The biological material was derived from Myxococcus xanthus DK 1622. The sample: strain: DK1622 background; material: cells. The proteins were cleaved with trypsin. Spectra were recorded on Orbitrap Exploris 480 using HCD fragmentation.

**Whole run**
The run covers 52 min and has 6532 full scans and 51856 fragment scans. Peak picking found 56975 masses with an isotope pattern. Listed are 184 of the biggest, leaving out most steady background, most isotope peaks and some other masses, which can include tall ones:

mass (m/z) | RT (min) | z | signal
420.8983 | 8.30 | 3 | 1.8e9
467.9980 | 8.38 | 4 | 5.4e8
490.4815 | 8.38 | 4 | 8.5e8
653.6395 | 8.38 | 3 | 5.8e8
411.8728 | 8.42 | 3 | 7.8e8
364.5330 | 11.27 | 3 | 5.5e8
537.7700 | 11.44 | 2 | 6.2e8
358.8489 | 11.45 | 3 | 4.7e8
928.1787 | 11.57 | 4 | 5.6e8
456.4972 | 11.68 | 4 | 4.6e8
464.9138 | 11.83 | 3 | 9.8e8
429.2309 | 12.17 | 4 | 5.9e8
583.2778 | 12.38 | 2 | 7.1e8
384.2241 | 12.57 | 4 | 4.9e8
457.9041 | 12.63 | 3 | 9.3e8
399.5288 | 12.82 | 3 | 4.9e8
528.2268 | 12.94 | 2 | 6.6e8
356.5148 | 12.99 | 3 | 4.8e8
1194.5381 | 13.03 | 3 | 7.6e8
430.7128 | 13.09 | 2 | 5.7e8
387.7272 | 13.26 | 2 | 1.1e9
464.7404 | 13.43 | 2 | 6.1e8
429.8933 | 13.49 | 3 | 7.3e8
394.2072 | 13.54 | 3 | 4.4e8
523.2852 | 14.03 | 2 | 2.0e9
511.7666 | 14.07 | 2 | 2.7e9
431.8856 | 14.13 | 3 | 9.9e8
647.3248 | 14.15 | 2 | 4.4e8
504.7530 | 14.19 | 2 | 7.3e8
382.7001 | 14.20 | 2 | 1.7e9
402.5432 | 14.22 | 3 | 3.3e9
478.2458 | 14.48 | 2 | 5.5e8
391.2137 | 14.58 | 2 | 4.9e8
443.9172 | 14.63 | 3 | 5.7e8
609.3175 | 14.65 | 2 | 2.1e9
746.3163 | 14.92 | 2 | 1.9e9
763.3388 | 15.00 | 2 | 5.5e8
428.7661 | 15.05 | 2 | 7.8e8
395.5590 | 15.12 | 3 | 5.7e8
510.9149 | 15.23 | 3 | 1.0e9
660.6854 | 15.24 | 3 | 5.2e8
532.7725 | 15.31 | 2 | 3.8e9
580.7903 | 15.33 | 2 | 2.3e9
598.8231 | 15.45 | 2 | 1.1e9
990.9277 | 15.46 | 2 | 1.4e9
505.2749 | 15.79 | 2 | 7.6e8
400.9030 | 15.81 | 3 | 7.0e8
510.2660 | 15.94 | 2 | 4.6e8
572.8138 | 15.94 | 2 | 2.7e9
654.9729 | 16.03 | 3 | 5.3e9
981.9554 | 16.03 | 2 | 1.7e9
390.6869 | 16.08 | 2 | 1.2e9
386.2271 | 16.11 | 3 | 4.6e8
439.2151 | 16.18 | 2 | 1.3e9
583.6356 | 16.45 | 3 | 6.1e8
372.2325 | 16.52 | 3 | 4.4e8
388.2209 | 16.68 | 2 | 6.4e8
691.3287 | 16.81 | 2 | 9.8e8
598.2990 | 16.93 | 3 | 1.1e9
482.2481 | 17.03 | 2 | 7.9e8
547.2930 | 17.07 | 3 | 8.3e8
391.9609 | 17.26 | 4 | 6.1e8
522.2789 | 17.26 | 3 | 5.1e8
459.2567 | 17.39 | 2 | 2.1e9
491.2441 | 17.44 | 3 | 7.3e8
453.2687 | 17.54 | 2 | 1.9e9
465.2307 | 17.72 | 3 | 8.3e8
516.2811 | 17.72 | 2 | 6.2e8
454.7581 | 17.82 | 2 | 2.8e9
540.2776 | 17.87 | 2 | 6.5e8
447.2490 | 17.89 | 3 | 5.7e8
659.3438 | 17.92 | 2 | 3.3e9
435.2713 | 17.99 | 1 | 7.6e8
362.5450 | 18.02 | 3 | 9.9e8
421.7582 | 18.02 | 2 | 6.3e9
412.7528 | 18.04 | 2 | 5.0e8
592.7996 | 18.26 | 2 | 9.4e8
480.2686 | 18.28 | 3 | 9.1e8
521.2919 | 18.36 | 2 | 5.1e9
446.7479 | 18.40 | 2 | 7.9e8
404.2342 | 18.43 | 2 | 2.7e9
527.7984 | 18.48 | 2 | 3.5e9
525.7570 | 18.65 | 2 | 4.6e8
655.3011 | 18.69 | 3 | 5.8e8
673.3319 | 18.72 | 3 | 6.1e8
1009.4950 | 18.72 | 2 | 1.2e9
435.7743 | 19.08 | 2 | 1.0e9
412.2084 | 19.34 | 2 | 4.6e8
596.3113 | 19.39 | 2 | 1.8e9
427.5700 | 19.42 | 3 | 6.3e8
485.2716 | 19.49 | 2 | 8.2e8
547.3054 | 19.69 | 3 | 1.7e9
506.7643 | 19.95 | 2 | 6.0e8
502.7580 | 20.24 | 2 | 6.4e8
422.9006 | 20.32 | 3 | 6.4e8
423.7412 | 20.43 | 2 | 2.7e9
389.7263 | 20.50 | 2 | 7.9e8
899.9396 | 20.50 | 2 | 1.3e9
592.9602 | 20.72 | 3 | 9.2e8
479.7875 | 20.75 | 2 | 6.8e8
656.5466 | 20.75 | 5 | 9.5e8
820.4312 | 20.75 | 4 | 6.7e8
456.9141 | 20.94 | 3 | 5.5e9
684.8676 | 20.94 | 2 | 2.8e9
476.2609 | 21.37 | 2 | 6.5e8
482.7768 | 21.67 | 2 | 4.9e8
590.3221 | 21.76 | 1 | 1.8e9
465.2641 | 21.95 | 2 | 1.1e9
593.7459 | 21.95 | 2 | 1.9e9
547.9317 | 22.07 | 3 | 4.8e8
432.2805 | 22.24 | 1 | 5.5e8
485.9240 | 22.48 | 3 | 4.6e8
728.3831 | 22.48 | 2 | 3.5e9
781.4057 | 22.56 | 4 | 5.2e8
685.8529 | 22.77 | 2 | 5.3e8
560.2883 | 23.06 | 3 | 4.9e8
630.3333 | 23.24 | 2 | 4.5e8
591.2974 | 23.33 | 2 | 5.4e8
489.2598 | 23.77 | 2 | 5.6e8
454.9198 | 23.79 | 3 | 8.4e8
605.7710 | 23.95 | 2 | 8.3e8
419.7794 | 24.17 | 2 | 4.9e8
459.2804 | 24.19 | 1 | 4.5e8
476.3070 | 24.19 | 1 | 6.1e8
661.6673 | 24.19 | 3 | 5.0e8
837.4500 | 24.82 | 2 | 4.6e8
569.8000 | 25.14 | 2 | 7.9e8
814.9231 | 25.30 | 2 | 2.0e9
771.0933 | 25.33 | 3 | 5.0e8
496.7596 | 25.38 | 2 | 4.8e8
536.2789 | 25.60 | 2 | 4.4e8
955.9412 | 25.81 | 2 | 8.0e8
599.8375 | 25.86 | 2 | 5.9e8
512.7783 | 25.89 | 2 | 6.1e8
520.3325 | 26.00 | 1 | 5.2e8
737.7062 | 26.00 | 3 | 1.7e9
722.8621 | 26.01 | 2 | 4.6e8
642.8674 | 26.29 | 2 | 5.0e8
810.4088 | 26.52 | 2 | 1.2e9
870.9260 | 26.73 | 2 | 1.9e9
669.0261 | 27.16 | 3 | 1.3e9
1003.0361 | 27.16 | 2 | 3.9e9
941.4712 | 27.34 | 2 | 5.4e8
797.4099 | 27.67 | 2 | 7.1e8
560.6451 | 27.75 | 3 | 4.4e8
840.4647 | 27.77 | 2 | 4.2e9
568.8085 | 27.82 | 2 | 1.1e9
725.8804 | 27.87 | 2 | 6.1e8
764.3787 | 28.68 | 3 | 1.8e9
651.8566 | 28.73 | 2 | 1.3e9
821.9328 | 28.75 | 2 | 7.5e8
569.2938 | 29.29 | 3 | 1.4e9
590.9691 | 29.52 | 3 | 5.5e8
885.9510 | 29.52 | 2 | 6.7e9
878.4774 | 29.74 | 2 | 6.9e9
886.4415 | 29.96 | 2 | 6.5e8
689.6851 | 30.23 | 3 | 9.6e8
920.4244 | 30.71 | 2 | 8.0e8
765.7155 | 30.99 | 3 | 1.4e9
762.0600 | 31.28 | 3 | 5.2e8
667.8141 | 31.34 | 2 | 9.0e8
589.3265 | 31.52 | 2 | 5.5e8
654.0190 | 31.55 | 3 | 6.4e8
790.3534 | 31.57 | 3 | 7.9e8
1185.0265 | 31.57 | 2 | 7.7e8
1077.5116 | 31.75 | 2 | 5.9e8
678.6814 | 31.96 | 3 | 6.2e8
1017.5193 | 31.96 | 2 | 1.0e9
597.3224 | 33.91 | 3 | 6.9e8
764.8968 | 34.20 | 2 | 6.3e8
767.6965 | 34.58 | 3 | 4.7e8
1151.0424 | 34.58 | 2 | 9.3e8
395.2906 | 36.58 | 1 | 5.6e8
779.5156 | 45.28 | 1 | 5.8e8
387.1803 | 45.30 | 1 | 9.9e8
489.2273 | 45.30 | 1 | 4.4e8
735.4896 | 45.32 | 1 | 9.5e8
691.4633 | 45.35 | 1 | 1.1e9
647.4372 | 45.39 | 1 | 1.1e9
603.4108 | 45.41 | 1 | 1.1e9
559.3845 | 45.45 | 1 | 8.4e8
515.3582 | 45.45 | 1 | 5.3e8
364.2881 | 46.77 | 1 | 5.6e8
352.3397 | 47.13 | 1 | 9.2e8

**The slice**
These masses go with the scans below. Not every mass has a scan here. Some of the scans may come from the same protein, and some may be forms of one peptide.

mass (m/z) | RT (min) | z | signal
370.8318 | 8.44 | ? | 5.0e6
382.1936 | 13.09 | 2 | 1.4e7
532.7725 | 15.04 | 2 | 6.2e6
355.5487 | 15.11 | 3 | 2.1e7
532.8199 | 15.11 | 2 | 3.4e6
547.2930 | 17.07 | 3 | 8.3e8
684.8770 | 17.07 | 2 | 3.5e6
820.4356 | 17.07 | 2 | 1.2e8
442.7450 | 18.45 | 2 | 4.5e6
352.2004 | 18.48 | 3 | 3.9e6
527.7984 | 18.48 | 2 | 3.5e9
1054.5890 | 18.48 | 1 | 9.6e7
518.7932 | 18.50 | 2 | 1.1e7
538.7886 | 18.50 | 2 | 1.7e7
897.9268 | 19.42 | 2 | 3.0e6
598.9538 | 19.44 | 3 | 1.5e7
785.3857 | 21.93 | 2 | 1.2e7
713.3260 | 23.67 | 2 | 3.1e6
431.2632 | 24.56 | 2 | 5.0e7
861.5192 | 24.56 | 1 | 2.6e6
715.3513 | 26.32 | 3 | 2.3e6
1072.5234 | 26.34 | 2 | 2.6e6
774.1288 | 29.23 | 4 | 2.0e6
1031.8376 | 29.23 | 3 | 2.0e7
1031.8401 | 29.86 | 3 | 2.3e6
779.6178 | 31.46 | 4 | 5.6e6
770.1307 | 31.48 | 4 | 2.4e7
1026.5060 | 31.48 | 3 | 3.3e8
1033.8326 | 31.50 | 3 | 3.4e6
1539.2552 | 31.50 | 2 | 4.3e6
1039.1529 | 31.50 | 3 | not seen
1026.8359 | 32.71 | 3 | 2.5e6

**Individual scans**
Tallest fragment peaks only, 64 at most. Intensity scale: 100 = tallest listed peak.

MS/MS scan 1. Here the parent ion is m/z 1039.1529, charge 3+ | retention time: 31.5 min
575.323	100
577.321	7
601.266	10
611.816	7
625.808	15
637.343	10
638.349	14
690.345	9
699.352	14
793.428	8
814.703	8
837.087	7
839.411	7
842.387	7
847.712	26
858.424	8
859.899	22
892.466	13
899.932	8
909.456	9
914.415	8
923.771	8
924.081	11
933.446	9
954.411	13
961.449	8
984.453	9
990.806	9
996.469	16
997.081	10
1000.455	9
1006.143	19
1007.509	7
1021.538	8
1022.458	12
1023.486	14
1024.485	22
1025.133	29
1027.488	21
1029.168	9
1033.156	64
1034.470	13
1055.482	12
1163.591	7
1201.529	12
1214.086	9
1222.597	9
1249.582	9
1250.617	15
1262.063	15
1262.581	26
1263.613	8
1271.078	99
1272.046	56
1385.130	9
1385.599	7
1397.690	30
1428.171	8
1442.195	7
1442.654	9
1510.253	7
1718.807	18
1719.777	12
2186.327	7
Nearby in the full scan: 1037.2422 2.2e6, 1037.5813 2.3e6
Call: VPGGPNVRDDSGVFPGYTVPNVYDPMISK and a calcium ion in place of two protons (+37.947 Da), position not fixed by the fragments (low)
Peak labels: {"575.32": "y5", "601.27": "y10²⁺", "625.81": "b13²⁺", "690.35": "b14-H2O²⁺", "699.35": "b14²⁺", "859.90": "y15²⁺", "892.47": "b9", "899.93": "b18-NH3²⁺", "933.45": "y16²⁺", "1006.14": "y28³⁺", "1007.51": "b10", "1033.16": "parent-H2O³⁺", "1201.53": "y10", "1250.62": "b13", "1262.06": "b24-H2O²⁺", "1262.58": "b24-NH3²⁺", "1271.08": "b24²⁺", "1385.13": "b26²⁺", "1397.69": "b14", "1718.81": "y15"}

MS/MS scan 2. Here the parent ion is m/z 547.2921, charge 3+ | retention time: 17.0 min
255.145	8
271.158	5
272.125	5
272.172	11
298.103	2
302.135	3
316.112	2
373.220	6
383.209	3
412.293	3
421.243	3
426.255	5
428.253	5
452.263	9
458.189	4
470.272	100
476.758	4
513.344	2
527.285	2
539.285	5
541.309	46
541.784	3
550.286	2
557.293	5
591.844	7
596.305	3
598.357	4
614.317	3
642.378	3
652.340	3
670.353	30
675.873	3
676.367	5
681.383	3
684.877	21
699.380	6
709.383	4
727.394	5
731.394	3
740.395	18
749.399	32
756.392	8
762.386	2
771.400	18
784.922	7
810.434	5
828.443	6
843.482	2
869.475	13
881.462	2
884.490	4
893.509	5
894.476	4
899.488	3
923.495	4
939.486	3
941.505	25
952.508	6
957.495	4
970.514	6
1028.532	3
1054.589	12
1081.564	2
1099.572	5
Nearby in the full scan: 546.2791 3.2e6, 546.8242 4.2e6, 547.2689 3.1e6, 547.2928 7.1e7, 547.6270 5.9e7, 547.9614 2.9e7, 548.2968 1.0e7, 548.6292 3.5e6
Call: AAEGEKLGLTEAPTPR (high)
Peak labels: {"255.15": "y2-NH3", "271.16": "y5²⁺", "272.13": "b3", "272.17": "y2", "298.10": "internal EGE-H2O", "302.14": "internal TEA", "316.11": "internal EGE", "373.22": "y3", "412.29": "internal KLGL", "428.25": "internal GEKL", "452.26": "y4-H2O", "458.19": "b5", "470.27": "y4", "476.76": "b10-H2O²⁺", "541.31": "y5", "550.29": "b11²⁺", "591.84": "y11²⁺", "652.34": "y6-H2O", "670.35": "y6", "675.87": "y13-H2O²⁺", "676.37": "y13-NH3²⁺", "684.88": "y13²⁺", "740.40": "y14-H2O²⁺", "749.40": "y14²⁺", "756.39": "b8", "771.40": "y7", "784.92": "y15²⁺", "869.48": "b9", "884.49": "y8", "923.50": "y9-H2O", "941.51": "y9", "952.51": "b10-H2O", "970.51": "b10", "1054.59": "y10", "1099.57": "b11"}

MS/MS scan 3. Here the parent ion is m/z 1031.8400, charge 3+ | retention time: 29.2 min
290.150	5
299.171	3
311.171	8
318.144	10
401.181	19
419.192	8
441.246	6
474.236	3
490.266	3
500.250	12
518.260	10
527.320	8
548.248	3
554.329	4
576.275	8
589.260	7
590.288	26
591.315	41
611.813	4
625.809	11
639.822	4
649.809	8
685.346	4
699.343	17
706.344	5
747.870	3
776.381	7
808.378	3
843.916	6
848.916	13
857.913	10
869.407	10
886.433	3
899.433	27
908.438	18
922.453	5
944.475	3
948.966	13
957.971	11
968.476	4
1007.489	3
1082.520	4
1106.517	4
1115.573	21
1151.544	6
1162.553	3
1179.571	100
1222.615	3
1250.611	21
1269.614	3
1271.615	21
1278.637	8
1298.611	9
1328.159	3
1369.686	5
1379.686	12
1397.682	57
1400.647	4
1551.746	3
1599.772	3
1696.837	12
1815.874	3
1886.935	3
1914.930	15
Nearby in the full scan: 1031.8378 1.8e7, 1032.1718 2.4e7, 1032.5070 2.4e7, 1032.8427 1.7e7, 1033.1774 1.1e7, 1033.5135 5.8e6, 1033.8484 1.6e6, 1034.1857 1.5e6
Call: VPGGPNVRDDSGVFPGYTVPNVYDPM(ox)ISK (high)
Peak labels: {"311.17": "b4", "318.14": "internal PGY", "419.19": "internal PGYT", "474.24": "internal PNVY", "518.26": "internal PGYTV", "527.32": "y5-CH4SO", "576.28": "b12²⁺", "589.26": "internal PNVYD", "590.29": "y10²⁺", "591.32": "y5", "625.81": "b13²⁺", "639.82": "y11²⁺", "699.34": "b14²⁺", "706.34": "y6", "747.87": "b15²⁺", "776.38": "b16²⁺", "848.92": "y15²⁺", "857.91": "b17²⁺", "869.41": "y7", "899.43": "b18-H2O²⁺", "908.44": "b18²⁺", "922.45": "y16²⁺", "948.97": "b19-H2O²⁺", "957.97": "b19²⁺", "968.48": "y8", "1007.49": "b10", "1082.52": "y9", "1115.57": "y10-CH4SO", "1151.54": "b12", "1162.55": "y10-NH3", "1179.57": "y10", "1222.62": "a13", "1250.61": "b13", "1278.64": "y11", "1369.69": "a14", "1379.69": "y12", "1397.68": "b14", "1551.75": "b16", "1599.77": "y14", "1696.84": "y15", "1815.87": "b18", "1886.94": "a19", "1914.93": "b19"}

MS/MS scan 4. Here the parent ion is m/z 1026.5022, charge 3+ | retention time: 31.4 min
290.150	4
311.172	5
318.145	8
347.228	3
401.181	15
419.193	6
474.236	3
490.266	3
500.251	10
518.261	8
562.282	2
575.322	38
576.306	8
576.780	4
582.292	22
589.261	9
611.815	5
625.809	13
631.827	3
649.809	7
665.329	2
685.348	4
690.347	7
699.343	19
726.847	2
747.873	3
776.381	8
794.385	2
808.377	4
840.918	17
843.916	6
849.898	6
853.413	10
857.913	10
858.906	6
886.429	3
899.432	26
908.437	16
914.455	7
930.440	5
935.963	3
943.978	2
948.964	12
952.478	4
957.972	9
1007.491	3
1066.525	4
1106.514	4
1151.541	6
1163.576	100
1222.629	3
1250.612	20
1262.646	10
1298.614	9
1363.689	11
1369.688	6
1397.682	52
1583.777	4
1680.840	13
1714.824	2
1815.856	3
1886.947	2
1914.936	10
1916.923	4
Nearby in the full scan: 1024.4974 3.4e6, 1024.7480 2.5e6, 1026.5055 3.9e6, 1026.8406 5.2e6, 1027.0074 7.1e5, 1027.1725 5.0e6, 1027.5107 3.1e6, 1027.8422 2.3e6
Against scan 3, the neutral mass is about 16.01 Da lighter. Recurring here: scan 3's b14²⁺, b15²⁺, b16²⁺, b17²⁺, b18, b18²⁺, b19 and b19²⁺. Moved by the same mass: scan 3's y6 to 690.35, y7 to 853.41, y8 to 952.48, y9 to 1066.53, y10 to 1163.58.
Call: VPGGPNVRDDSGVFPGYTVPNVYDPMISK (high)
Peak labels: {"311.17": "b4", "318.15": "internal PGY", "347.23": "y3", "419.19": "internal PGYT", "474.24": "internal PNVY", "518.26": "internal PGYTV", "575.32": "y5", "582.29": "y10²⁺", "589.26": "internal PNVYD", "625.81": "b13²⁺", "631.83": "y11²⁺", "690.35": "y6", "699.34": "b14²⁺", "747.87": "b15²⁺", "776.38": "b16²⁺", "840.92": "y15²⁺", "853.41": "y7", "857.91": "b17²⁺", "899.43": "b18-H2O²⁺", "908.44": "b18²⁺", "914.46": "y16²⁺", "948.96": "b19-H2O²⁺", "952.48": "y8", "957.97": "b19²⁺", "1007.49": "b10", "1066.53": "y9", "1151.54": "b12", "1163.58": "y10", "1250.61": "b13", "1262.65": "y11", "1363.69": "y12", "1369.69": "a14", "1397.68": "b14", "1583.78": "y14", "1680.84": "y15", "1714.82": "b17", "1815.86": "b18", "1886.95": "a19", "1914.94": "b19"}

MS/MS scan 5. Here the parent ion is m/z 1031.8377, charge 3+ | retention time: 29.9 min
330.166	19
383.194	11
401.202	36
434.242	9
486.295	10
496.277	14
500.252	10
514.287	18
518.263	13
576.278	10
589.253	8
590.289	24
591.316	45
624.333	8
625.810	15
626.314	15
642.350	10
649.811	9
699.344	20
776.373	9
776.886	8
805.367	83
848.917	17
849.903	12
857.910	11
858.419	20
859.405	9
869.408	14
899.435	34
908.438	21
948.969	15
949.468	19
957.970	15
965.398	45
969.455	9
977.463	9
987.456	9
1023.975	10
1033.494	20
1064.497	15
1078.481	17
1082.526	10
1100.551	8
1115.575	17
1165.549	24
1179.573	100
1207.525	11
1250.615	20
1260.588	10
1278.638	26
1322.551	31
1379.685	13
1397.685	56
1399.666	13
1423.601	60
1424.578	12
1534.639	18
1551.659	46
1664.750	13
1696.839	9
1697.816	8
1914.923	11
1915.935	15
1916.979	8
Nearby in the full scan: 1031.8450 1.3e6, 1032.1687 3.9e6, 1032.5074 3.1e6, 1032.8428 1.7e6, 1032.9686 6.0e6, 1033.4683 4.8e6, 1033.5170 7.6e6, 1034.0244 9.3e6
The same precursor as scan 3. Recurring here: that scan's y7, y9, y10, y10²⁺, y11, y12, y15 and y15²⁺.
Call: VPGGPNVRDDSGVFPGYTVPNVYDPM(ox)ISK (fairly high)
Peak labels: {"518.26": "internal PGYTV", "576.28": "b12²⁺", "590.29": "y10²⁺", "591.32": "y5", "625.81": "b13²⁺", "626.31": "b13²⁺+i", "642.35": "y6-CH4SO", "699.34": "b14²⁺", "776.37": "b16²⁺", "848.92": "y15²⁺", "857.91": "b17²⁺", "858.42": "b17²⁺+i", "869.41": "y7", "899.44": "b18-H2O²⁺", "908.44": "b18²⁺", "948.97": "b19-H2O²⁺", "949.47": "b19-NH3²⁺", "957.97": "b19²⁺", "1064.50": "y9-H2O", "1082.53": "y9", "1115.58": "y10-CH4SO", "1179.57": "y10", "1250.62": "b13", "1278.64": "y11", "1379.69": "y12", "1397.69": "b14", "1696.84": "y15", "1697.82": "b17-NH3", "1914.92": "b19", "1915.94": "b19+i"}

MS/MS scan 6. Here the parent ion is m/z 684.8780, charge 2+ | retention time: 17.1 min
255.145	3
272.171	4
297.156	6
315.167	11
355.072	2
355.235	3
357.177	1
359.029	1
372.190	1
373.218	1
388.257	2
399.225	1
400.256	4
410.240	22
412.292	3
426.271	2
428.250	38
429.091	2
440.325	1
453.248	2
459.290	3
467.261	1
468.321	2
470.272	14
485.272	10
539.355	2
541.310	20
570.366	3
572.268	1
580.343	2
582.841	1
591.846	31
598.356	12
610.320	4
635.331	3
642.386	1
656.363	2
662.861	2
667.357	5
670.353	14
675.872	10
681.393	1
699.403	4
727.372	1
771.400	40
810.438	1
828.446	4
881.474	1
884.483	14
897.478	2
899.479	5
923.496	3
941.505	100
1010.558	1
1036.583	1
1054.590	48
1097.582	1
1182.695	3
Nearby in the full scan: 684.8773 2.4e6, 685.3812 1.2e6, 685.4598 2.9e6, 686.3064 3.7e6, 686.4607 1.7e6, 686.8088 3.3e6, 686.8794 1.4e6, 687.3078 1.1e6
Relative to scan 2, this peptide measures about 271.11 Da lighter. The two peak together, so the shorter may have broken off the longer in the ion source. Recurring here: that scan's y4, y5, y6, y7, y8, y9, y10 and y11²⁺. Shifted by that mass: that scan's b8 to 485.27 (b5 here), b9 to 598.36 (b6 here), b10 to 699.40 (b7 here), b11 to 828.45 (b8 here).
Call: GEKLGLTEAPTPR (high)
Peak labels: {"255.15": "y2-NH3", "272.17": "y2", "297.16": "b3-H2O", "315.17": "b3", "373.22": "y3", "400.26": "a4", "410.24": "b4-H2O", "412.29": "internal KLGL", "428.25": "b4", "453.25": "y4-NH3", "467.26": "b5-H2O", "470.27": "y4", "485.27": "b5", "541.31": "y5", "580.34": "b6-H2O", "582.84": "y11-H2O²⁺", "591.85": "y11²⁺", "598.36": "b6", "656.36": "y12²⁺", "670.35": "y6", "675.87": "parent-H2O²⁺", "681.39": "b7-H2O", "699.40": "b7", "771.40": "y7", "810.44": "b8-H2O", "828.45": "b8", "881.47": "b9-H2O", "884.48": "y8", "899.48": "b9", "923.50": "y9-H2O", "941.51": "y9", "1036.58": "y10-H2O", "1054.59": "y10", "1097.58": "b11", "1182.70": "y11"}

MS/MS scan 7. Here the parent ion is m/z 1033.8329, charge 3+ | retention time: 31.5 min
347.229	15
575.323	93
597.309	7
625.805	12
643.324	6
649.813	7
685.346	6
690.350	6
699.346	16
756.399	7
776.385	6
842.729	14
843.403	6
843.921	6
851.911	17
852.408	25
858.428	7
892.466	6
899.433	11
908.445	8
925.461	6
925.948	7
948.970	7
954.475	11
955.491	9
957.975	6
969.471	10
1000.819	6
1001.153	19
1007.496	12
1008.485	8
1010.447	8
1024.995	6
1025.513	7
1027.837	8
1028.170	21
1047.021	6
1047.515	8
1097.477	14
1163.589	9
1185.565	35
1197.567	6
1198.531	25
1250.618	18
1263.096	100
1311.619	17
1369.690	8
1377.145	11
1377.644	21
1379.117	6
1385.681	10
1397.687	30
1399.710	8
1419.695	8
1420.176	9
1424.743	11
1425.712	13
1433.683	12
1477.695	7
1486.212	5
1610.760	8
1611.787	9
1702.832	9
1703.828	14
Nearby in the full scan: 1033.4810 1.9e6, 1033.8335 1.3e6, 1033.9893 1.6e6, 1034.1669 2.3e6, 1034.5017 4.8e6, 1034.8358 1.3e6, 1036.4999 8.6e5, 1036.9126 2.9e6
Call: VPGGPNVRDDSGVFPGYTVPNVYDPMISK and a sodium ion in place of a proton (+21.982 Da), position not fixed by the fragments (low)
Peak labels: {"347.23": "y3", "575.32": "y5", "625.81": "b13²⁺", "690.35": "b14-H2O²⁺", "699.35": "b14²⁺", "776.39": "b16²⁺", "843.40": "y15-NH3²⁺", "851.91": "y15²⁺", "852.41": "y15²⁺+i", "892.47": "b9", "899.43": "b18-H2O²⁺", "908.45": "b18²⁺", "948.97": "b19-H2O²⁺", "957.98": "b19²⁺", "1000.82": "y28³⁺", "1001.15": "y28³⁺+i", "1007.50": "b10", "1027.84": "parent-H2O³⁺", "1028.17": "parent-NH3³⁺", "1047.02": "y19²⁺", "1047.52": "y19²⁺+i", "1185.57": "y10", "1250.62": "b13", "1263.10": "b24²⁺", "1311.62": "b25²⁺", "1369.69": "a14", "1377.15": "b26²⁺", "1377.64": "b26²⁺+i", "1385.68": "y12", "1397.69": "b14", "1433.68": "b27²⁺", "1702.83": "y15", "1703.83": "y15+i"}

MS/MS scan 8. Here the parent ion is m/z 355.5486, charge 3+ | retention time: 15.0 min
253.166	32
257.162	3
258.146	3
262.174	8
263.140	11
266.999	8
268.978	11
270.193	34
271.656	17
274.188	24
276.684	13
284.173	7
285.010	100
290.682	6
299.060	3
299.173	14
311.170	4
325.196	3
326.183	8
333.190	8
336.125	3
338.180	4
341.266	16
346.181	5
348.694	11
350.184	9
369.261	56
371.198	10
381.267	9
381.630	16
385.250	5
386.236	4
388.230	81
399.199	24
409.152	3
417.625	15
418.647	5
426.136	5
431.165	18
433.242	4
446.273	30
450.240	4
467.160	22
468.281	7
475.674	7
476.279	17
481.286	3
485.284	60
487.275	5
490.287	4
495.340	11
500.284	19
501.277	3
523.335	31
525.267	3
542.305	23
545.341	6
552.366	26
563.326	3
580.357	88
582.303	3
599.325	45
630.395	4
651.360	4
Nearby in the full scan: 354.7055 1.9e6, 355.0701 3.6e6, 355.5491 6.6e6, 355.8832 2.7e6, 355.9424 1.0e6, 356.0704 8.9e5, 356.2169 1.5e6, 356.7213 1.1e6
Call: LRVPGGPNVR (high)
Peak labels: {"253.17": "b2-NH3", "257.16": "y2-NH3", "262.17": "b5²⁺", "263.14": "y5-NH3²⁺", "270.19": "b2", "271.66": "y5²⁺", "274.19": "y2", "290.68": "b6²⁺", "311.17": "internal PNV", "341.27": "a3", "348.69": "y7²⁺", "369.26": "b3", "388.23": "y3", "476.28": "y9²⁺", "485.28": "y4", "495.34": "a5", "523.34": "b5", "542.31": "y5", "552.37": "a6", "563.33": "b6-NH3", "580.36": "b6", "582.30": "y6-NH3", "599.33": "y6"}

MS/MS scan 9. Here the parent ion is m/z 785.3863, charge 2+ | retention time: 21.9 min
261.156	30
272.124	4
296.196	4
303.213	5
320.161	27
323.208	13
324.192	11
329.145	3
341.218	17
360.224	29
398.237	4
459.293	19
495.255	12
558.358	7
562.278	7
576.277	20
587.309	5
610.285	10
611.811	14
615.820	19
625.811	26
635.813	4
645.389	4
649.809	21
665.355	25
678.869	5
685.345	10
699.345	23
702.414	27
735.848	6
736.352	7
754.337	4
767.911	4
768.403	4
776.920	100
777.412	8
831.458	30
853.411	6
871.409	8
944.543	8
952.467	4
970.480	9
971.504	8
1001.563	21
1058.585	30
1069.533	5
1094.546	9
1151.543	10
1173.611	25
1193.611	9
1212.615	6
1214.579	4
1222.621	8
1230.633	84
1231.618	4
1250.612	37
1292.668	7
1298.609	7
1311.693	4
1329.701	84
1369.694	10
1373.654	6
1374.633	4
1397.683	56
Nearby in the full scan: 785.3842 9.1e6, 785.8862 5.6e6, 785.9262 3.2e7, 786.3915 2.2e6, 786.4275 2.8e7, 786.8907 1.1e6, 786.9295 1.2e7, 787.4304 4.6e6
Relative to scan 4, this peptide measures about 1507.73 Da lighter. Shared peaks include that scan's b12, b13, b13²⁺, b14 and b14²⁺.
Call: VPGGPNVRDDSGVFPG (medium)
Peak labels: {"320.16": "y3", "576.28": "b12²⁺", "625.81": "b13²⁺", "649.81": "y13-H2O²⁺", "699.35": "b14²⁺", "735.85": "y15²⁺", "736.35": "y15²⁺+i", "1151.54": "b12", "1222.62": "a13", "1250.61": "b13", "1298.61": "y13-H2O", "1369.69": "a14", "1373.65": "y14", "1397.68": "b14"}

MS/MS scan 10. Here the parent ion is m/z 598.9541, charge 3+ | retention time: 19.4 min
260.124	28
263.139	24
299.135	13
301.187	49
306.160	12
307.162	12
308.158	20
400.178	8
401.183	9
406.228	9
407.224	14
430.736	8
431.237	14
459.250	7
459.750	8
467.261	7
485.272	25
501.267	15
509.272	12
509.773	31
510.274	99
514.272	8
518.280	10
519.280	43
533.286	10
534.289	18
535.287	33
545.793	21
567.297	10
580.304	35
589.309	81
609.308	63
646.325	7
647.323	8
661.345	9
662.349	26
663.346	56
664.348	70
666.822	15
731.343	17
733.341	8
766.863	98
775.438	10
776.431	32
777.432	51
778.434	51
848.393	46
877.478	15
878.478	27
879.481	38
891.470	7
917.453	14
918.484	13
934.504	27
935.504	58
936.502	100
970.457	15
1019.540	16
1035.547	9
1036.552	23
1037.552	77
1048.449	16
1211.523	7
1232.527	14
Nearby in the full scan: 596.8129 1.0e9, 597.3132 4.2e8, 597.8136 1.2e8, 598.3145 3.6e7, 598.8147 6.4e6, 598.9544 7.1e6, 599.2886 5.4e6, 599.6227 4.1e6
Call: VYAEDPSRNFMPSPGK (fairly high)
Peak labels: {"263.14": "b2", "301.19": "y3", "467.26": "y5-H2O", "485.27": "y5", "609.31": "y11²⁺", "666.82": "y12²⁺", "731.34": "y13²⁺", "766.86": "y14²⁺", "848.39": "y15²⁺"}

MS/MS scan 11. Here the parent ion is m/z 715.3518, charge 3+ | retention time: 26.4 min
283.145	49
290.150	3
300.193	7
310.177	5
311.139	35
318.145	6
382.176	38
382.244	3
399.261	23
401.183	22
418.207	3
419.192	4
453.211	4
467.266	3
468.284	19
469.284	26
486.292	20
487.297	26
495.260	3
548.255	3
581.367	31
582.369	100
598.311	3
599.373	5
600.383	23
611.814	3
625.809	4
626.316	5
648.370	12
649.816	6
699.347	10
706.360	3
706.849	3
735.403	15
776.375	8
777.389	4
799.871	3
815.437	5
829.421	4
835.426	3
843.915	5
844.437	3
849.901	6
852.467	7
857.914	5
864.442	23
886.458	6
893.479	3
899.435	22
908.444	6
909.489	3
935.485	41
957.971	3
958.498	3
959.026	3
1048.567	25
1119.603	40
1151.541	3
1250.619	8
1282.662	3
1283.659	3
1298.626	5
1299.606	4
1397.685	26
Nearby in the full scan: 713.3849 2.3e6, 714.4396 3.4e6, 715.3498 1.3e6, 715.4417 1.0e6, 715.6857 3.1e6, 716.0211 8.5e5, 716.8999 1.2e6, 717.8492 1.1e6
Relative to scan 4, the neutral mass is about 933.45 Da lighter. Recurring here: that scan's b13, b13²⁺, b14, b14²⁺, b16²⁺, b17²⁺, b18²⁺ and b19²⁺.
Call: VPGGPNVRDDSGVFPGYTVPN (low)
Peak labels: {"625.81": "b13²⁺", "626.32": "b13²⁺+i", "699.35": "b14²⁺", "776.38": "b16²⁺", "857.91": "b17²⁺", "899.44": "b18-H2O²⁺", "908.44": "b18²⁺", "957.97": "b19²⁺", "1151.54": "b12", "1250.62": "b13", "1397.69": "b14"}

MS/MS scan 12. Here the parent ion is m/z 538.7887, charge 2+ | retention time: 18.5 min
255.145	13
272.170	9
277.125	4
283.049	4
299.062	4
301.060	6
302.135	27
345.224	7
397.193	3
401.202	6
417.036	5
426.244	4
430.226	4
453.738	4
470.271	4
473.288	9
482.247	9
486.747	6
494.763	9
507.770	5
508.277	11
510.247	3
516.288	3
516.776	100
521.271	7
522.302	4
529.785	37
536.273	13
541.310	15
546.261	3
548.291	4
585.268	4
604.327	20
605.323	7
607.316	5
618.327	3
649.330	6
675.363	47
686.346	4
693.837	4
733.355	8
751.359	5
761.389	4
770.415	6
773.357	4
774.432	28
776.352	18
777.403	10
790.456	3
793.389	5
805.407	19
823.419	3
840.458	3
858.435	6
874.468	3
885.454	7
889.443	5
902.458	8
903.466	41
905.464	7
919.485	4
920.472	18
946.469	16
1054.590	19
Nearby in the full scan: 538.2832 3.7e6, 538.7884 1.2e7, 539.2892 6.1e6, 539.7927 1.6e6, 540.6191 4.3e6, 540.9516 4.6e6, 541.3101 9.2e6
Against scan 6, the neutral mass is about 292.18 Da lighter. Shared peaks include that scan's y2, y4 and y5. Shifted by that mass: that scan's b8 to 536.27 (b5 here), b11 to 805.41 (b8 here).
Call: LGLTEAPTPR and a sodium ion in place of a proton (+21.982 Da), position not fixed by the fragments (fairly high)
Peak labels: {"255.15": "y2-NH3", "272.17": "y2", "397.19": "y7²⁺", "453.74": "y8²⁺", "470.27": "y4", "482.25": "y9²⁺", "508.28": "a5", "529.79": "parent-H2O²⁺", "536.27": "b5", "541.31": "y5", "607.32": "b6", "686.35": "b7-H2O", "776.35": "y7-NH3", "793.39": "y7", "805.41": "b8", "874.47": "a9", "889.44": "y8-NH3", "902.46": "b9", "946.47": "y9-NH3"}

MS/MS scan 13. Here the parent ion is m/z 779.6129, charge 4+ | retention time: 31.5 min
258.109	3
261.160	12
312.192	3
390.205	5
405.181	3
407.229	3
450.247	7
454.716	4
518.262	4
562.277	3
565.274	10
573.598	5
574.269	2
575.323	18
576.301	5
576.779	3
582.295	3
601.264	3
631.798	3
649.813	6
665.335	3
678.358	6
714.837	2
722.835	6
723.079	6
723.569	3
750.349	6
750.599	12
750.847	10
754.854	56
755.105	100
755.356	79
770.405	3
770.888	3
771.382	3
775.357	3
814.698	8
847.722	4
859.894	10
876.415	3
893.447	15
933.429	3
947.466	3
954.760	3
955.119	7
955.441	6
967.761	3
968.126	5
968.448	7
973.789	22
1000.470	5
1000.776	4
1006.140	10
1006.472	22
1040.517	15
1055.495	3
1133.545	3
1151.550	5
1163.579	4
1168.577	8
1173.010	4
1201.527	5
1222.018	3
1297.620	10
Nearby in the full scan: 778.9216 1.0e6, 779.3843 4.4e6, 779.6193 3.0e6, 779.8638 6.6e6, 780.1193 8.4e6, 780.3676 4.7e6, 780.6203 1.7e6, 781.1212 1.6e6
Call: VPGGPNVRDDSGVFPGYTVPNVYDPMISK plus a calcium ion in place of two protons (+37.947 Da), site not determined (low)
Peak labels: {"575.32": "y5", "601.26": "y10²⁺", "754.85": "y28⁴⁺", "755.11": "y28⁴⁺+i", "755.36": "y28⁴⁺+2i", "775.36": "parent-NH3⁴⁺", "859.89": "y15²⁺", "933.43": "y16²⁺", "954.76": "y26³⁺", "973.79": "y27³⁺", "1006.14": "y28³⁺", "1006.47": "y28³⁺+i", "1133.55": "b12-H2O", "1151.55": "b12", "1201.53": "y10", "1297.62": "y23²⁺"}

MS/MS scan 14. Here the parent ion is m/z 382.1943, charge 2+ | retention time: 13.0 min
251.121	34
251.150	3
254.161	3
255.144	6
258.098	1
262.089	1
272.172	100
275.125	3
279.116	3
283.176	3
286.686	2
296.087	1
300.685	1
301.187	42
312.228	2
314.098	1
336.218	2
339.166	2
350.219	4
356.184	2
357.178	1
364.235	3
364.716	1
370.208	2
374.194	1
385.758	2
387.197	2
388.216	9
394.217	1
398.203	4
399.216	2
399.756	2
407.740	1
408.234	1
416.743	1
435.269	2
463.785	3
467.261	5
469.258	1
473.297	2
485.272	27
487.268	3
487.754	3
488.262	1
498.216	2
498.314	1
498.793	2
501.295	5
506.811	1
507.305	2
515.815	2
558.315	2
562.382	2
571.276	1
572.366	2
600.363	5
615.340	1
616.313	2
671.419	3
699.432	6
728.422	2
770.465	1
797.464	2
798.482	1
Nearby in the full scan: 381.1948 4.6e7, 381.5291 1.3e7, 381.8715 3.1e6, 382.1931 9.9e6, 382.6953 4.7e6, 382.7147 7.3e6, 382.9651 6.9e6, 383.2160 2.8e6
Call: FMPSPGK (fairly high)
Peak labels: {"251.12": "a2", "279.12": "b2", "283.18": "y3-H2O", "301.19": "y3", "339.17": "internal PSPG", "370.21": "y4-H2O", "388.22": "y4", "467.26": "y5-H2O", "485.27": "y5", "616.31": "y6"}

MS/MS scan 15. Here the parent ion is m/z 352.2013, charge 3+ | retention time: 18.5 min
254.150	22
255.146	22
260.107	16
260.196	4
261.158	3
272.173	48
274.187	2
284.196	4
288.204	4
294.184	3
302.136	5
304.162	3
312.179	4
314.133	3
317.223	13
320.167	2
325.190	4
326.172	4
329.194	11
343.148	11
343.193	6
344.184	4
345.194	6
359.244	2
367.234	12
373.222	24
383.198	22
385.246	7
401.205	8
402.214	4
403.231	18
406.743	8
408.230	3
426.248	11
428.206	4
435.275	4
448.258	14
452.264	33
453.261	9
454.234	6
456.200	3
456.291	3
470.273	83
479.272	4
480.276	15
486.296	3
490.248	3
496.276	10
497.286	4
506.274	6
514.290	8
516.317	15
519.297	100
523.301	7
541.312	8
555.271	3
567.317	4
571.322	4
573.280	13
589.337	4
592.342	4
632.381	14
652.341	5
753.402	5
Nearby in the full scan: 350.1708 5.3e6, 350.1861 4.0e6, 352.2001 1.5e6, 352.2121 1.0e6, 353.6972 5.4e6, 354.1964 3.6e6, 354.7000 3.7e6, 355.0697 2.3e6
Against scan 12, the neutral mass is about 21.98 Da lighter. The peaks in common include scan 12's y2, y4 and y5. Shifted by that mass: scan 12's b5 to 514.29.
Call: LGLTEAPTPR (high)
Peak labels: {"255.15": "y2-NH3", "272.17": "y2", "284.20": "b3", "302.14": "internal TEA", "326.17": "internal LTE-H2O", "344.18": "internal LTE", "367.23": "b4-H2O", "373.22": "y3", "385.25": "b4", "401.21": "internal GLTE", "452.26": "y4-H2O", "470.27": "y4", "486.30": "a5", "496.28": "b5-H2O", "514.29": "b5", "523.30": "y5-H2O", "541.31": "y5", "567.32": "b6-H2O", "652.34": "y6-H2O"}
Looks chimeric with: ALAMGLK (2+), giving y2 260.20, y3 317.22, y4 448.26, y5 519.30, y6 632.38

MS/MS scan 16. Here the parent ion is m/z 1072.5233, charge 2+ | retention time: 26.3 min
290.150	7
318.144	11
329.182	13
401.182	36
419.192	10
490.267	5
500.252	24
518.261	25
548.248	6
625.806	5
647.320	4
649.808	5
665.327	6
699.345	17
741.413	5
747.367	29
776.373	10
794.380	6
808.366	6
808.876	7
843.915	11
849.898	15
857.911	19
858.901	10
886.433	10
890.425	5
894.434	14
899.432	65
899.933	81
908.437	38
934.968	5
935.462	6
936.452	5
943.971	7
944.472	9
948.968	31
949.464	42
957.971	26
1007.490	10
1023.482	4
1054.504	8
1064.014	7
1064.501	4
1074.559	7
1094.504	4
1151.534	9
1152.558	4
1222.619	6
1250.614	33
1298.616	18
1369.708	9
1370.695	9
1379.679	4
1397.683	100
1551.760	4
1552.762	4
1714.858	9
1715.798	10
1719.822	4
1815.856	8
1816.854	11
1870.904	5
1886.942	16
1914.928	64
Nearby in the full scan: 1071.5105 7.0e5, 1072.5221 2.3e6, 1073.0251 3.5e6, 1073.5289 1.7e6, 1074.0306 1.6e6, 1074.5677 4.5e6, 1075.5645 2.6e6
Against scan 4, this peptide measures about 933.45 Da lighter. Shared peaks include scan 4's b14, b14²⁺, b16²⁺, b17²⁺, b18, b18²⁺, b19 and b19²⁺.
Call: VPGGPNVRDDSGVFPGYTVPN (fairly high)
Peak labels: {"318.14": "internal PGY", "329.18": "y3", "419.19": "internal PGYT", "518.26": "internal PGYTV", "625.81": "b13²⁺", "699.35": "b14²⁺", "747.37": "y7", "776.37": "b16²⁺", "857.91": "b17²⁺", "894.43": "y8", "899.43": "b18-H2O²⁺", "899.93": "b18-NH3²⁺", "908.44": "b18²⁺", "948.97": "b19-H2O²⁺", "949.46": "b19-NH3²⁺", "957.97": "b19²⁺", "1007.49": "b10", "1064.01": "parent-NH3²⁺", "1094.50": "b11", "1151.53": "b12", "1222.62": "a13", "1250.61": "b13", "1379.68": "b14-H2O", "1397.68": "b14", "1551.76": "b16", "1552.76": "b16+i", "1719.82": "y16-NH3", "1815.86": "b18", "1816.85": "y17-NH3", "1886.94": "a19", "1914.93": "b19"}

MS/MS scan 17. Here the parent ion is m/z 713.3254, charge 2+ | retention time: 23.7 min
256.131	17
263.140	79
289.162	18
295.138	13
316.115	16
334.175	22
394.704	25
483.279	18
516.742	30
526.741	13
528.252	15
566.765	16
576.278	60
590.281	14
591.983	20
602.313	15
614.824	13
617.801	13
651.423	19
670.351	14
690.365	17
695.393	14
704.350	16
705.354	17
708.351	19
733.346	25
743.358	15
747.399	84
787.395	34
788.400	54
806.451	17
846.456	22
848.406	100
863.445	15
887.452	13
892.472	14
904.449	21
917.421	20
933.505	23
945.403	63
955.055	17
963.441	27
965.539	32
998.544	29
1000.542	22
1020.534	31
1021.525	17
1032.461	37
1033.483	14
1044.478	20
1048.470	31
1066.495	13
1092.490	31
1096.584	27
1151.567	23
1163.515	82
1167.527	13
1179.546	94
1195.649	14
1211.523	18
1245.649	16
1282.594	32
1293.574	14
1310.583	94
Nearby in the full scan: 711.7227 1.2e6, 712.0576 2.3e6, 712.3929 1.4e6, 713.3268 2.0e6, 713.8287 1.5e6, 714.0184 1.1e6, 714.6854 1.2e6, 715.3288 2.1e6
Call: VYAEDPSRNFMP (high)
Peak labels: {"263.14": "b2", "316.12": "internal AED", "334.18": "b3", "516.74": "b9²⁺", "590.28": "b10²⁺", "733.35": "y6-H2O", "848.41": "y7", "963.44": "y8", "1032.46": "b9", "1092.49": "y9", "1163.52": "y10", "1179.55": "b10", "1282.59": "a11", "1293.57": "b11-NH3", "1310.58": "b11"}

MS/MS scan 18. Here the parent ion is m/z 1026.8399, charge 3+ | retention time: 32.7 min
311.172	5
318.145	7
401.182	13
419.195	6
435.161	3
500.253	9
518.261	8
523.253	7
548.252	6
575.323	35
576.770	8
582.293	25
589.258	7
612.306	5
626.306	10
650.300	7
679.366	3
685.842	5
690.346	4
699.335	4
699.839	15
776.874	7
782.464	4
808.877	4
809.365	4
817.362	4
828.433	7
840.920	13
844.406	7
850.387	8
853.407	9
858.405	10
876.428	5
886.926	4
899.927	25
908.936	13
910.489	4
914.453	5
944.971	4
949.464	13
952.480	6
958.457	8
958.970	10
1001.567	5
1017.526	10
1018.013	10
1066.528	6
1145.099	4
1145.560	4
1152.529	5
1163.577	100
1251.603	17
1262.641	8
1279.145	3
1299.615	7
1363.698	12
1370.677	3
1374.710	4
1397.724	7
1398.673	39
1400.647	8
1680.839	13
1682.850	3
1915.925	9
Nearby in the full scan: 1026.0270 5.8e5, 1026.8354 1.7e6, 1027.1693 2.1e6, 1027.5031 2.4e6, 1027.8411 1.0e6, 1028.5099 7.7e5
Compared with scan 4, the neutral mass is about 1.01 Da heavier. Recurring here: that scan's y9, y10, y10²⁺, y11, y12, y15, y15²⁺ and y16²⁺. Shifted by that mass, divided by the ion's charge: scan 4's b12 to 1152.53, b13 to 1251.60, b13²⁺ to 626.31, b14 to 1398.67, b14²⁺ to 699.84.
Call: VPGGPN(deam)VRDDSGVFPGYTVPNVYDPMISK (fairly high)
Peak labels: {"311.17": "b4", "318.15": "internal PGY", "419.20": "internal PGYT", "518.26": "internal PGYTV", "523.25": "b6", "548.25": "b11²⁺", "575.32": "y5", "576.77": "b12²⁺", "582.29": "y10²⁺", "589.26": "internal PNVYD", "626.31": "b13²⁺", "690.35": "y6", "699.84": "b14²⁺", "776.87": "b16²⁺", "840.92": "y15²⁺", "853.41": "y7", "858.41": "b17²⁺", "876.43": "b9-NH3", "899.93": "b18-H2O²⁺", "908.94": "b18²⁺", "914.45": "y16²⁺", "949.46": "b19-H2O²⁺", "952.48": "y8", "958.46": "b19²⁺", "1066.53": "y9", "1145.56": "y10-H2O", "1152.53": "b12", "1163.58": "y10", "1251.60": "b13", "1262.64": "y11", "1363.70": "y12", "1370.68": "a14", "1398.67": "b14", "1680.84": "y15", "1915.93": "b19"}

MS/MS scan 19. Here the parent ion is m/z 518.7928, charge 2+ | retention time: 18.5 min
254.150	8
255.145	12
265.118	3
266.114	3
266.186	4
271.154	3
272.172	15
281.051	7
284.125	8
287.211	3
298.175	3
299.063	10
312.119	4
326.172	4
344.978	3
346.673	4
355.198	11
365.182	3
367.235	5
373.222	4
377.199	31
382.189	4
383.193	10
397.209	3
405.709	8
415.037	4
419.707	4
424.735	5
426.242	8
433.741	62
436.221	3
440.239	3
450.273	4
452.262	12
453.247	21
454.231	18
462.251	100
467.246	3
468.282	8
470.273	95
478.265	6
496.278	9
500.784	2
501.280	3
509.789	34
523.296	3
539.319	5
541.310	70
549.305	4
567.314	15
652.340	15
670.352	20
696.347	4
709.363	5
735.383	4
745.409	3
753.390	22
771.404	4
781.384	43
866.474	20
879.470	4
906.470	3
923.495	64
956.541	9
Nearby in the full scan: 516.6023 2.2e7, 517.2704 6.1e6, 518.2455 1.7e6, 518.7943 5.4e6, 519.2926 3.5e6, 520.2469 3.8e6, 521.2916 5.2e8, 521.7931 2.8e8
Compared with scan 15, the neutral mass is about 18.01 Da lighter. Recurring here: that scan's y2, y3, y4 and y5. Moved by the same mass: scan 15's b4 to 367.24, b5 to 496.28.
Call: LGLT(-h2o)EAPTPR (fairly high)
Peak labels: {"254.15": "internal GLT(-h2o)", "255.15": "y2-NH3", "266.11": "internal T(-h2o)EA-H2O", "266.19": "b3-H2O", "272.17": "y2", "284.13": "internal T(-h2o)EA", "326.17": "internal LT(-h2o)E", "367.24": "b4", "373.22": "y3", "377.20": "y7²⁺", "383.19": "internal GLT(-h2o)E", "397.21": "internal LT(-h2o)EA", "424.74": "y8-H2O²⁺", "433.74": "y8²⁺", "452.26": "y4-H2O", "453.25": "y4-NH3", "462.25": "y9²⁺", "468.28": "a5", "470.27": "y4", "478.27": "b5-H2O", "496.28": "b5", "509.79": "parent-H2O²⁺", "523.30": "y5-H2O", "539.32": "a6", "541.31": "y5", "549.31": "b6-H2O", "567.31": "b6", "652.34": "y6-H2O", "670.35": "y6", "735.38": "y7-H2O", "753.39": "y7", "866.47": "y8", "906.47": "y9-NH3", "923.50": "y9"}

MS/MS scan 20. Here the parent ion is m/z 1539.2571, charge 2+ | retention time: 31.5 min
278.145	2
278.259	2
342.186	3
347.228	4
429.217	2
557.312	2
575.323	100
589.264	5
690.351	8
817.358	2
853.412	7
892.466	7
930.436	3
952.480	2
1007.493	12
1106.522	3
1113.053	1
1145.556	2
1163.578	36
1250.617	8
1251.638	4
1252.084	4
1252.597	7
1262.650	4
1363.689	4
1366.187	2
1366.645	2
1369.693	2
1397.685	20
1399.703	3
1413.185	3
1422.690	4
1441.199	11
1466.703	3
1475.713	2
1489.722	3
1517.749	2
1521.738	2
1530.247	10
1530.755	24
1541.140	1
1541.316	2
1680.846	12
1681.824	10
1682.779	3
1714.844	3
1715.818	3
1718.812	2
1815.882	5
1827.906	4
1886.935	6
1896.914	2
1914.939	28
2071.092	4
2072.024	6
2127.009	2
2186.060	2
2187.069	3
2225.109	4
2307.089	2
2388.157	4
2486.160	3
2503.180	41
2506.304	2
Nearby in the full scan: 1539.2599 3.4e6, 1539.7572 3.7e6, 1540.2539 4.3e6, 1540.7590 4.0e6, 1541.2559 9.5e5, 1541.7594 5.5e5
The same neutral mass as scan 4, in a different charge state and at about the same time. Shared peaks include scan 4's y5, y6, y7, y8, y10, y11, y12 and y15.
Call: VPGGPNVRDDSGVFPGYTVPNVYDPMISK (high)
Peak labels: {"342.19": "internal PMI", "347.23": "y3", "429.22": "internal PMIS", "557.31": "y5-H2O", "575.32": "y5", "589.26": "internal PNVYD", "690.35": "y6", "853.41": "y7", "892.47": "b9", "952.48": "y8", "1007.49": "b10", "1113.05": "b22²⁺", "1145.56": "y10-H2O", "1163.58": "y10", "1250.62": "b13", "1252.08": "b24²⁺", "1262.65": "y11", "1363.69": "y12", "1369.69": "a14", "1397.69": "b14", "1422.69": "b27²⁺", "1441.20": "y27²⁺", "1489.72": "y28²⁺", "1530.25": "parent-H2O²⁺", "1530.76": "parent-NH3²⁺", "1680.85": "y15", "1714.84": "b17", "1815.88": "b18", "1827.91": "y16", "1886.94": "a19", "1896.91": "b19-H2O", "1914.94": "b19", "2186.06": "y20", "2187.07": "y20+i", "2225.11": "b22", "2388.16": "b23", "2486.16": "b24-NH3", "2503.18": "b24"}

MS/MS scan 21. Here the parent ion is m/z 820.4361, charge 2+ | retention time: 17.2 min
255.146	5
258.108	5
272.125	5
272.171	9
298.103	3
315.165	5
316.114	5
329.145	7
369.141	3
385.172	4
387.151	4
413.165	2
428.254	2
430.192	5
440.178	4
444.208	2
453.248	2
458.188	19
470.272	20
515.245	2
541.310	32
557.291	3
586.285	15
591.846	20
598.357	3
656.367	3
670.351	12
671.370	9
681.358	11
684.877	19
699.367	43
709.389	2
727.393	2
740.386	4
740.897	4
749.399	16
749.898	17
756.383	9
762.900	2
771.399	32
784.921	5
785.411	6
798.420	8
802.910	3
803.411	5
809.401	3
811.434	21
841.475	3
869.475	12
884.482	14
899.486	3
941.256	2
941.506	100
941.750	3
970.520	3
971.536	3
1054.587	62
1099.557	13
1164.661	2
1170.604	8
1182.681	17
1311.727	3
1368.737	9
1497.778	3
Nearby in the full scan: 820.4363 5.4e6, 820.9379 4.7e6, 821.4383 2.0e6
The same neutral mass as scan 2, in a different charge state and at about the same time. Shared peaks include scan 2's y7, y8, y9, y10, y11²⁺, y13²⁺, y14²⁺ and y15²⁺.
Call: AAEGEKLGLTEAPTPR (high)
Peak labels: {"255.15": "y2-NH3", "258.11": "internal AEG", "272.13": "b3", "272.17": "y2", "298.10": "internal EGE-H2O", "315.17": "internal GEK", "316.11": "internal EGE", "329.15": "b4", "387.15": "internal AEGE", "430.19": "a5", "440.18": "b5-H2O", "444.21": "internal EGEK", "453.25": "y4-NH3", "458.19": "b5", "470.27": "y4", "541.31": "y5", "586.29": "b6", "591.85": "y11²⁺", "656.37": "y12²⁺", "670.35": "y6", "671.37": "a7", "681.36": "b7-H2O", "684.88": "y13²⁺", "699.37": "b7", "740.39": "y14-H2O²⁺", "749.40": "y14²⁺", "749.90": "y14²⁺+i", "756.38": "b8", "771.40": "y7", "784.92": "y15²⁺", "811.43": "parent-H2O²⁺", "841.48": "a9", "869.48": "b9", "884.48": "y8", "941.51": "y9", "970.52": "b10", "1054.59": "y10", "1099.56": "b11", "1170.60": "b12", "1182.68": "y11", "1311.73": "y12", "1368.74": "y13", "1497.78": "y14"}

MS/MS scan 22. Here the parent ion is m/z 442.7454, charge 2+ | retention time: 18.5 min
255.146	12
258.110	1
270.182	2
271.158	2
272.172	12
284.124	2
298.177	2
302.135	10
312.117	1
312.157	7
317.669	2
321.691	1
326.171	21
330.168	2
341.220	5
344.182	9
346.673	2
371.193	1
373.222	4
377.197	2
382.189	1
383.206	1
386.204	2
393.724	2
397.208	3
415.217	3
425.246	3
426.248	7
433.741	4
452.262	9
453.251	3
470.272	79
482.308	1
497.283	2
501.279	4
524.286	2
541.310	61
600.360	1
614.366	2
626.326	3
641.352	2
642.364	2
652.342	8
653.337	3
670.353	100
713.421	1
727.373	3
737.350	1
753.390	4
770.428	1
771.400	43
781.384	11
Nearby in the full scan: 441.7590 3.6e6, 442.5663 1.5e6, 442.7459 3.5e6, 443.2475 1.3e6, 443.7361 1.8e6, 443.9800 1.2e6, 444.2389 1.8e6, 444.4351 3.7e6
Against scan 15, this peptide measures about 170.11 Da lighter. The peaks in common include scan 15's y2, y3, y4 and y5. Shifted by that mass: scan 15's b5 to 344.18 (b3 here).
Call: LTEAPTPR (high)
Peak labels: {"255.15": "y2-NH3", "271.16": "y5²⁺", "272.17": "y2", "284.12": "internal TEA-H2O", "302.14": "internal TEA", "326.17": "b3-H2O", "344.18": "b3", "373.22": "y3", "377.20": "y7-H2O²⁺", "386.20": "y7²⁺", "397.21": "b4-H2O", "415.22": "b4", "433.74": "parent-H2O²⁺", "452.26": "y4-H2O", "453.25": "y4-NH3", "470.27": "y4", "524.29": "y5-NH3", "541.31": "y5", "652.34": "y6-H2O", "670.35": "y6", "753.39": "y7-H2O", "771.40": "y7"}

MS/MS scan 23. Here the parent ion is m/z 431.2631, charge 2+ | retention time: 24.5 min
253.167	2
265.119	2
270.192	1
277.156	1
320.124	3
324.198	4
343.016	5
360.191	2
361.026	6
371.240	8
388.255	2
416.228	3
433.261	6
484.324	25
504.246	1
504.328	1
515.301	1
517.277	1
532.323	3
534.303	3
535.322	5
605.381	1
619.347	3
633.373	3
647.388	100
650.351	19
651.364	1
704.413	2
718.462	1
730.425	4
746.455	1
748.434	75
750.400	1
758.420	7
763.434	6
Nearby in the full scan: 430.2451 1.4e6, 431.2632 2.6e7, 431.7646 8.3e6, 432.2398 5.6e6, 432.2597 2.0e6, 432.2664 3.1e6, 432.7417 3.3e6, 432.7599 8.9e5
Call: ITYLRVP (high)
Peak labels: {"265.12": "internal TY", "270.19": "internal LR", "277.16": "internal YL", "324.20": "b5²⁺", "360.19": "b3-H2O", "371.24": "y3", "484.32": "y4", "532.32": "internal YLRV", "534.30": "internal TYLR", "647.39": "b5", "718.46": "a6", "730.43": "y6-H2O", "746.46": "b6", "748.43": "y6"}

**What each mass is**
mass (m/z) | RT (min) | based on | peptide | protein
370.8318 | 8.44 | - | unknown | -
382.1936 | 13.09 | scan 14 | FMPSPGK | pccA
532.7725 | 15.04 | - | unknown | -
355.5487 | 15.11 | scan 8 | LRVPGGPNVR | pccA
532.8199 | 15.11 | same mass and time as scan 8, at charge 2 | LRVPGGPNVR | pccA
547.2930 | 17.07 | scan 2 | AAEGEKLGLTEAPTPR | pccA
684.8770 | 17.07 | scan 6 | GEKLGLTEAPTPR | pccA
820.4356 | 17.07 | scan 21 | AAEGEKLGLTEAPTPR | pccA
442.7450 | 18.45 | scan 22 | LTEAPTPR | pccA
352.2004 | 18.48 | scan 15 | LGLTEAPTPR | pccA
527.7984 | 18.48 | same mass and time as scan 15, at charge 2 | LGLTEAPTPR | pccA
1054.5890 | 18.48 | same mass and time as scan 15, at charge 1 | LGLTEAPTPR | pccA
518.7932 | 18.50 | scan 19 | LGLT(-h2o)EAPTPR | pccA
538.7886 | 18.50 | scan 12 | LGLTEAPTPR with a sodium ion in place of a proton (+21.982 Da) (unlocalised) | pccA
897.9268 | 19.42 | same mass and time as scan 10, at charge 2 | VYAEDPSRNFMPSPGK | pccA
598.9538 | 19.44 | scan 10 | VYAEDPSRNFMPSPGK | pccA
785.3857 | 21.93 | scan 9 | VPGGPNVRDDSGVFPG (uncertain) | pccA, if the peptide is right
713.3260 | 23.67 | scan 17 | VYAEDPSRNFMP | pccA
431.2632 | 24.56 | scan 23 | ITYLRVP | pccA
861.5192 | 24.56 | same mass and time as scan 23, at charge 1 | ITYLRVP | pccA
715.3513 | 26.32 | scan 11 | VPGGPNVRDDSGVFPGYTVPN (uncertain) | pccA, if the peptide is right
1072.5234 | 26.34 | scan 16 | VPGGPNVRDDSGVFPGYTVPN | pccA
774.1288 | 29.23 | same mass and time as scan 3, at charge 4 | VPGGPNVRDDSGVFPGYTVPNVYDPM(ox)ISK | pccA
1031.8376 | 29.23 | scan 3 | VPGGPNVRDDSGVFPGYTVPNVYDPM(ox)ISK | pccA
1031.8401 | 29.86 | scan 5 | VPGGPNVRDDSGVFPGYTVPNVYDPM(ox)ISK | pccA
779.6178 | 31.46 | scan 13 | VPGGPNVRDDSGVFPGYTVPNVYDPMISK with a calcium ion in place of two protons (+37.947 Da) (unlocalised) (only a guess) | pccA, if the peptide is right
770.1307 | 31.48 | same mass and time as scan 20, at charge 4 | VPGGPNVRDDSGVFPGYTVPNVYDPMISK | pccA
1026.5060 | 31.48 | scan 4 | VPGGPNVRDDSGVFPGYTVPNVYDPMISK | pccA
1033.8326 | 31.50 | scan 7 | VPGGPNVRDDSGVFPGYTVPNVYDPMISK with a sodium ion in place of a proton (+21.982 Da) (unlocalised) (only a guess) | pccA, if the peptide is right
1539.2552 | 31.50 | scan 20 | VPGGPNVRDDSGVFPGYTVPNVYDPMISK | pccA
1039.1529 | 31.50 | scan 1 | VPGGPNVRDDSGVFPGYTVPNVYDPMISK + a calcium ion in place of two protons (+37.947 Da) (site open) (only a guess) | pccA, if the peptide is right
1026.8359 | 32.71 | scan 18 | VPGGPN(deam)VRDDSGVFPGYTVPNVYDPMISK | pccA

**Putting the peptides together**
- Scans 2, 3, 4, 5, 6, 8, 10, 12, 14, 15, 16, 17, 18, 19, 20, 21, 22 and 23: 11 peptides of Propionyl-CoA carboxylase, alpha subunit (pccA, Q1DDA2). These scans cover residues 317-332 and 340-389 of its 505 residues. Scans 1, 7, 9, 11 and 13 may belong here too.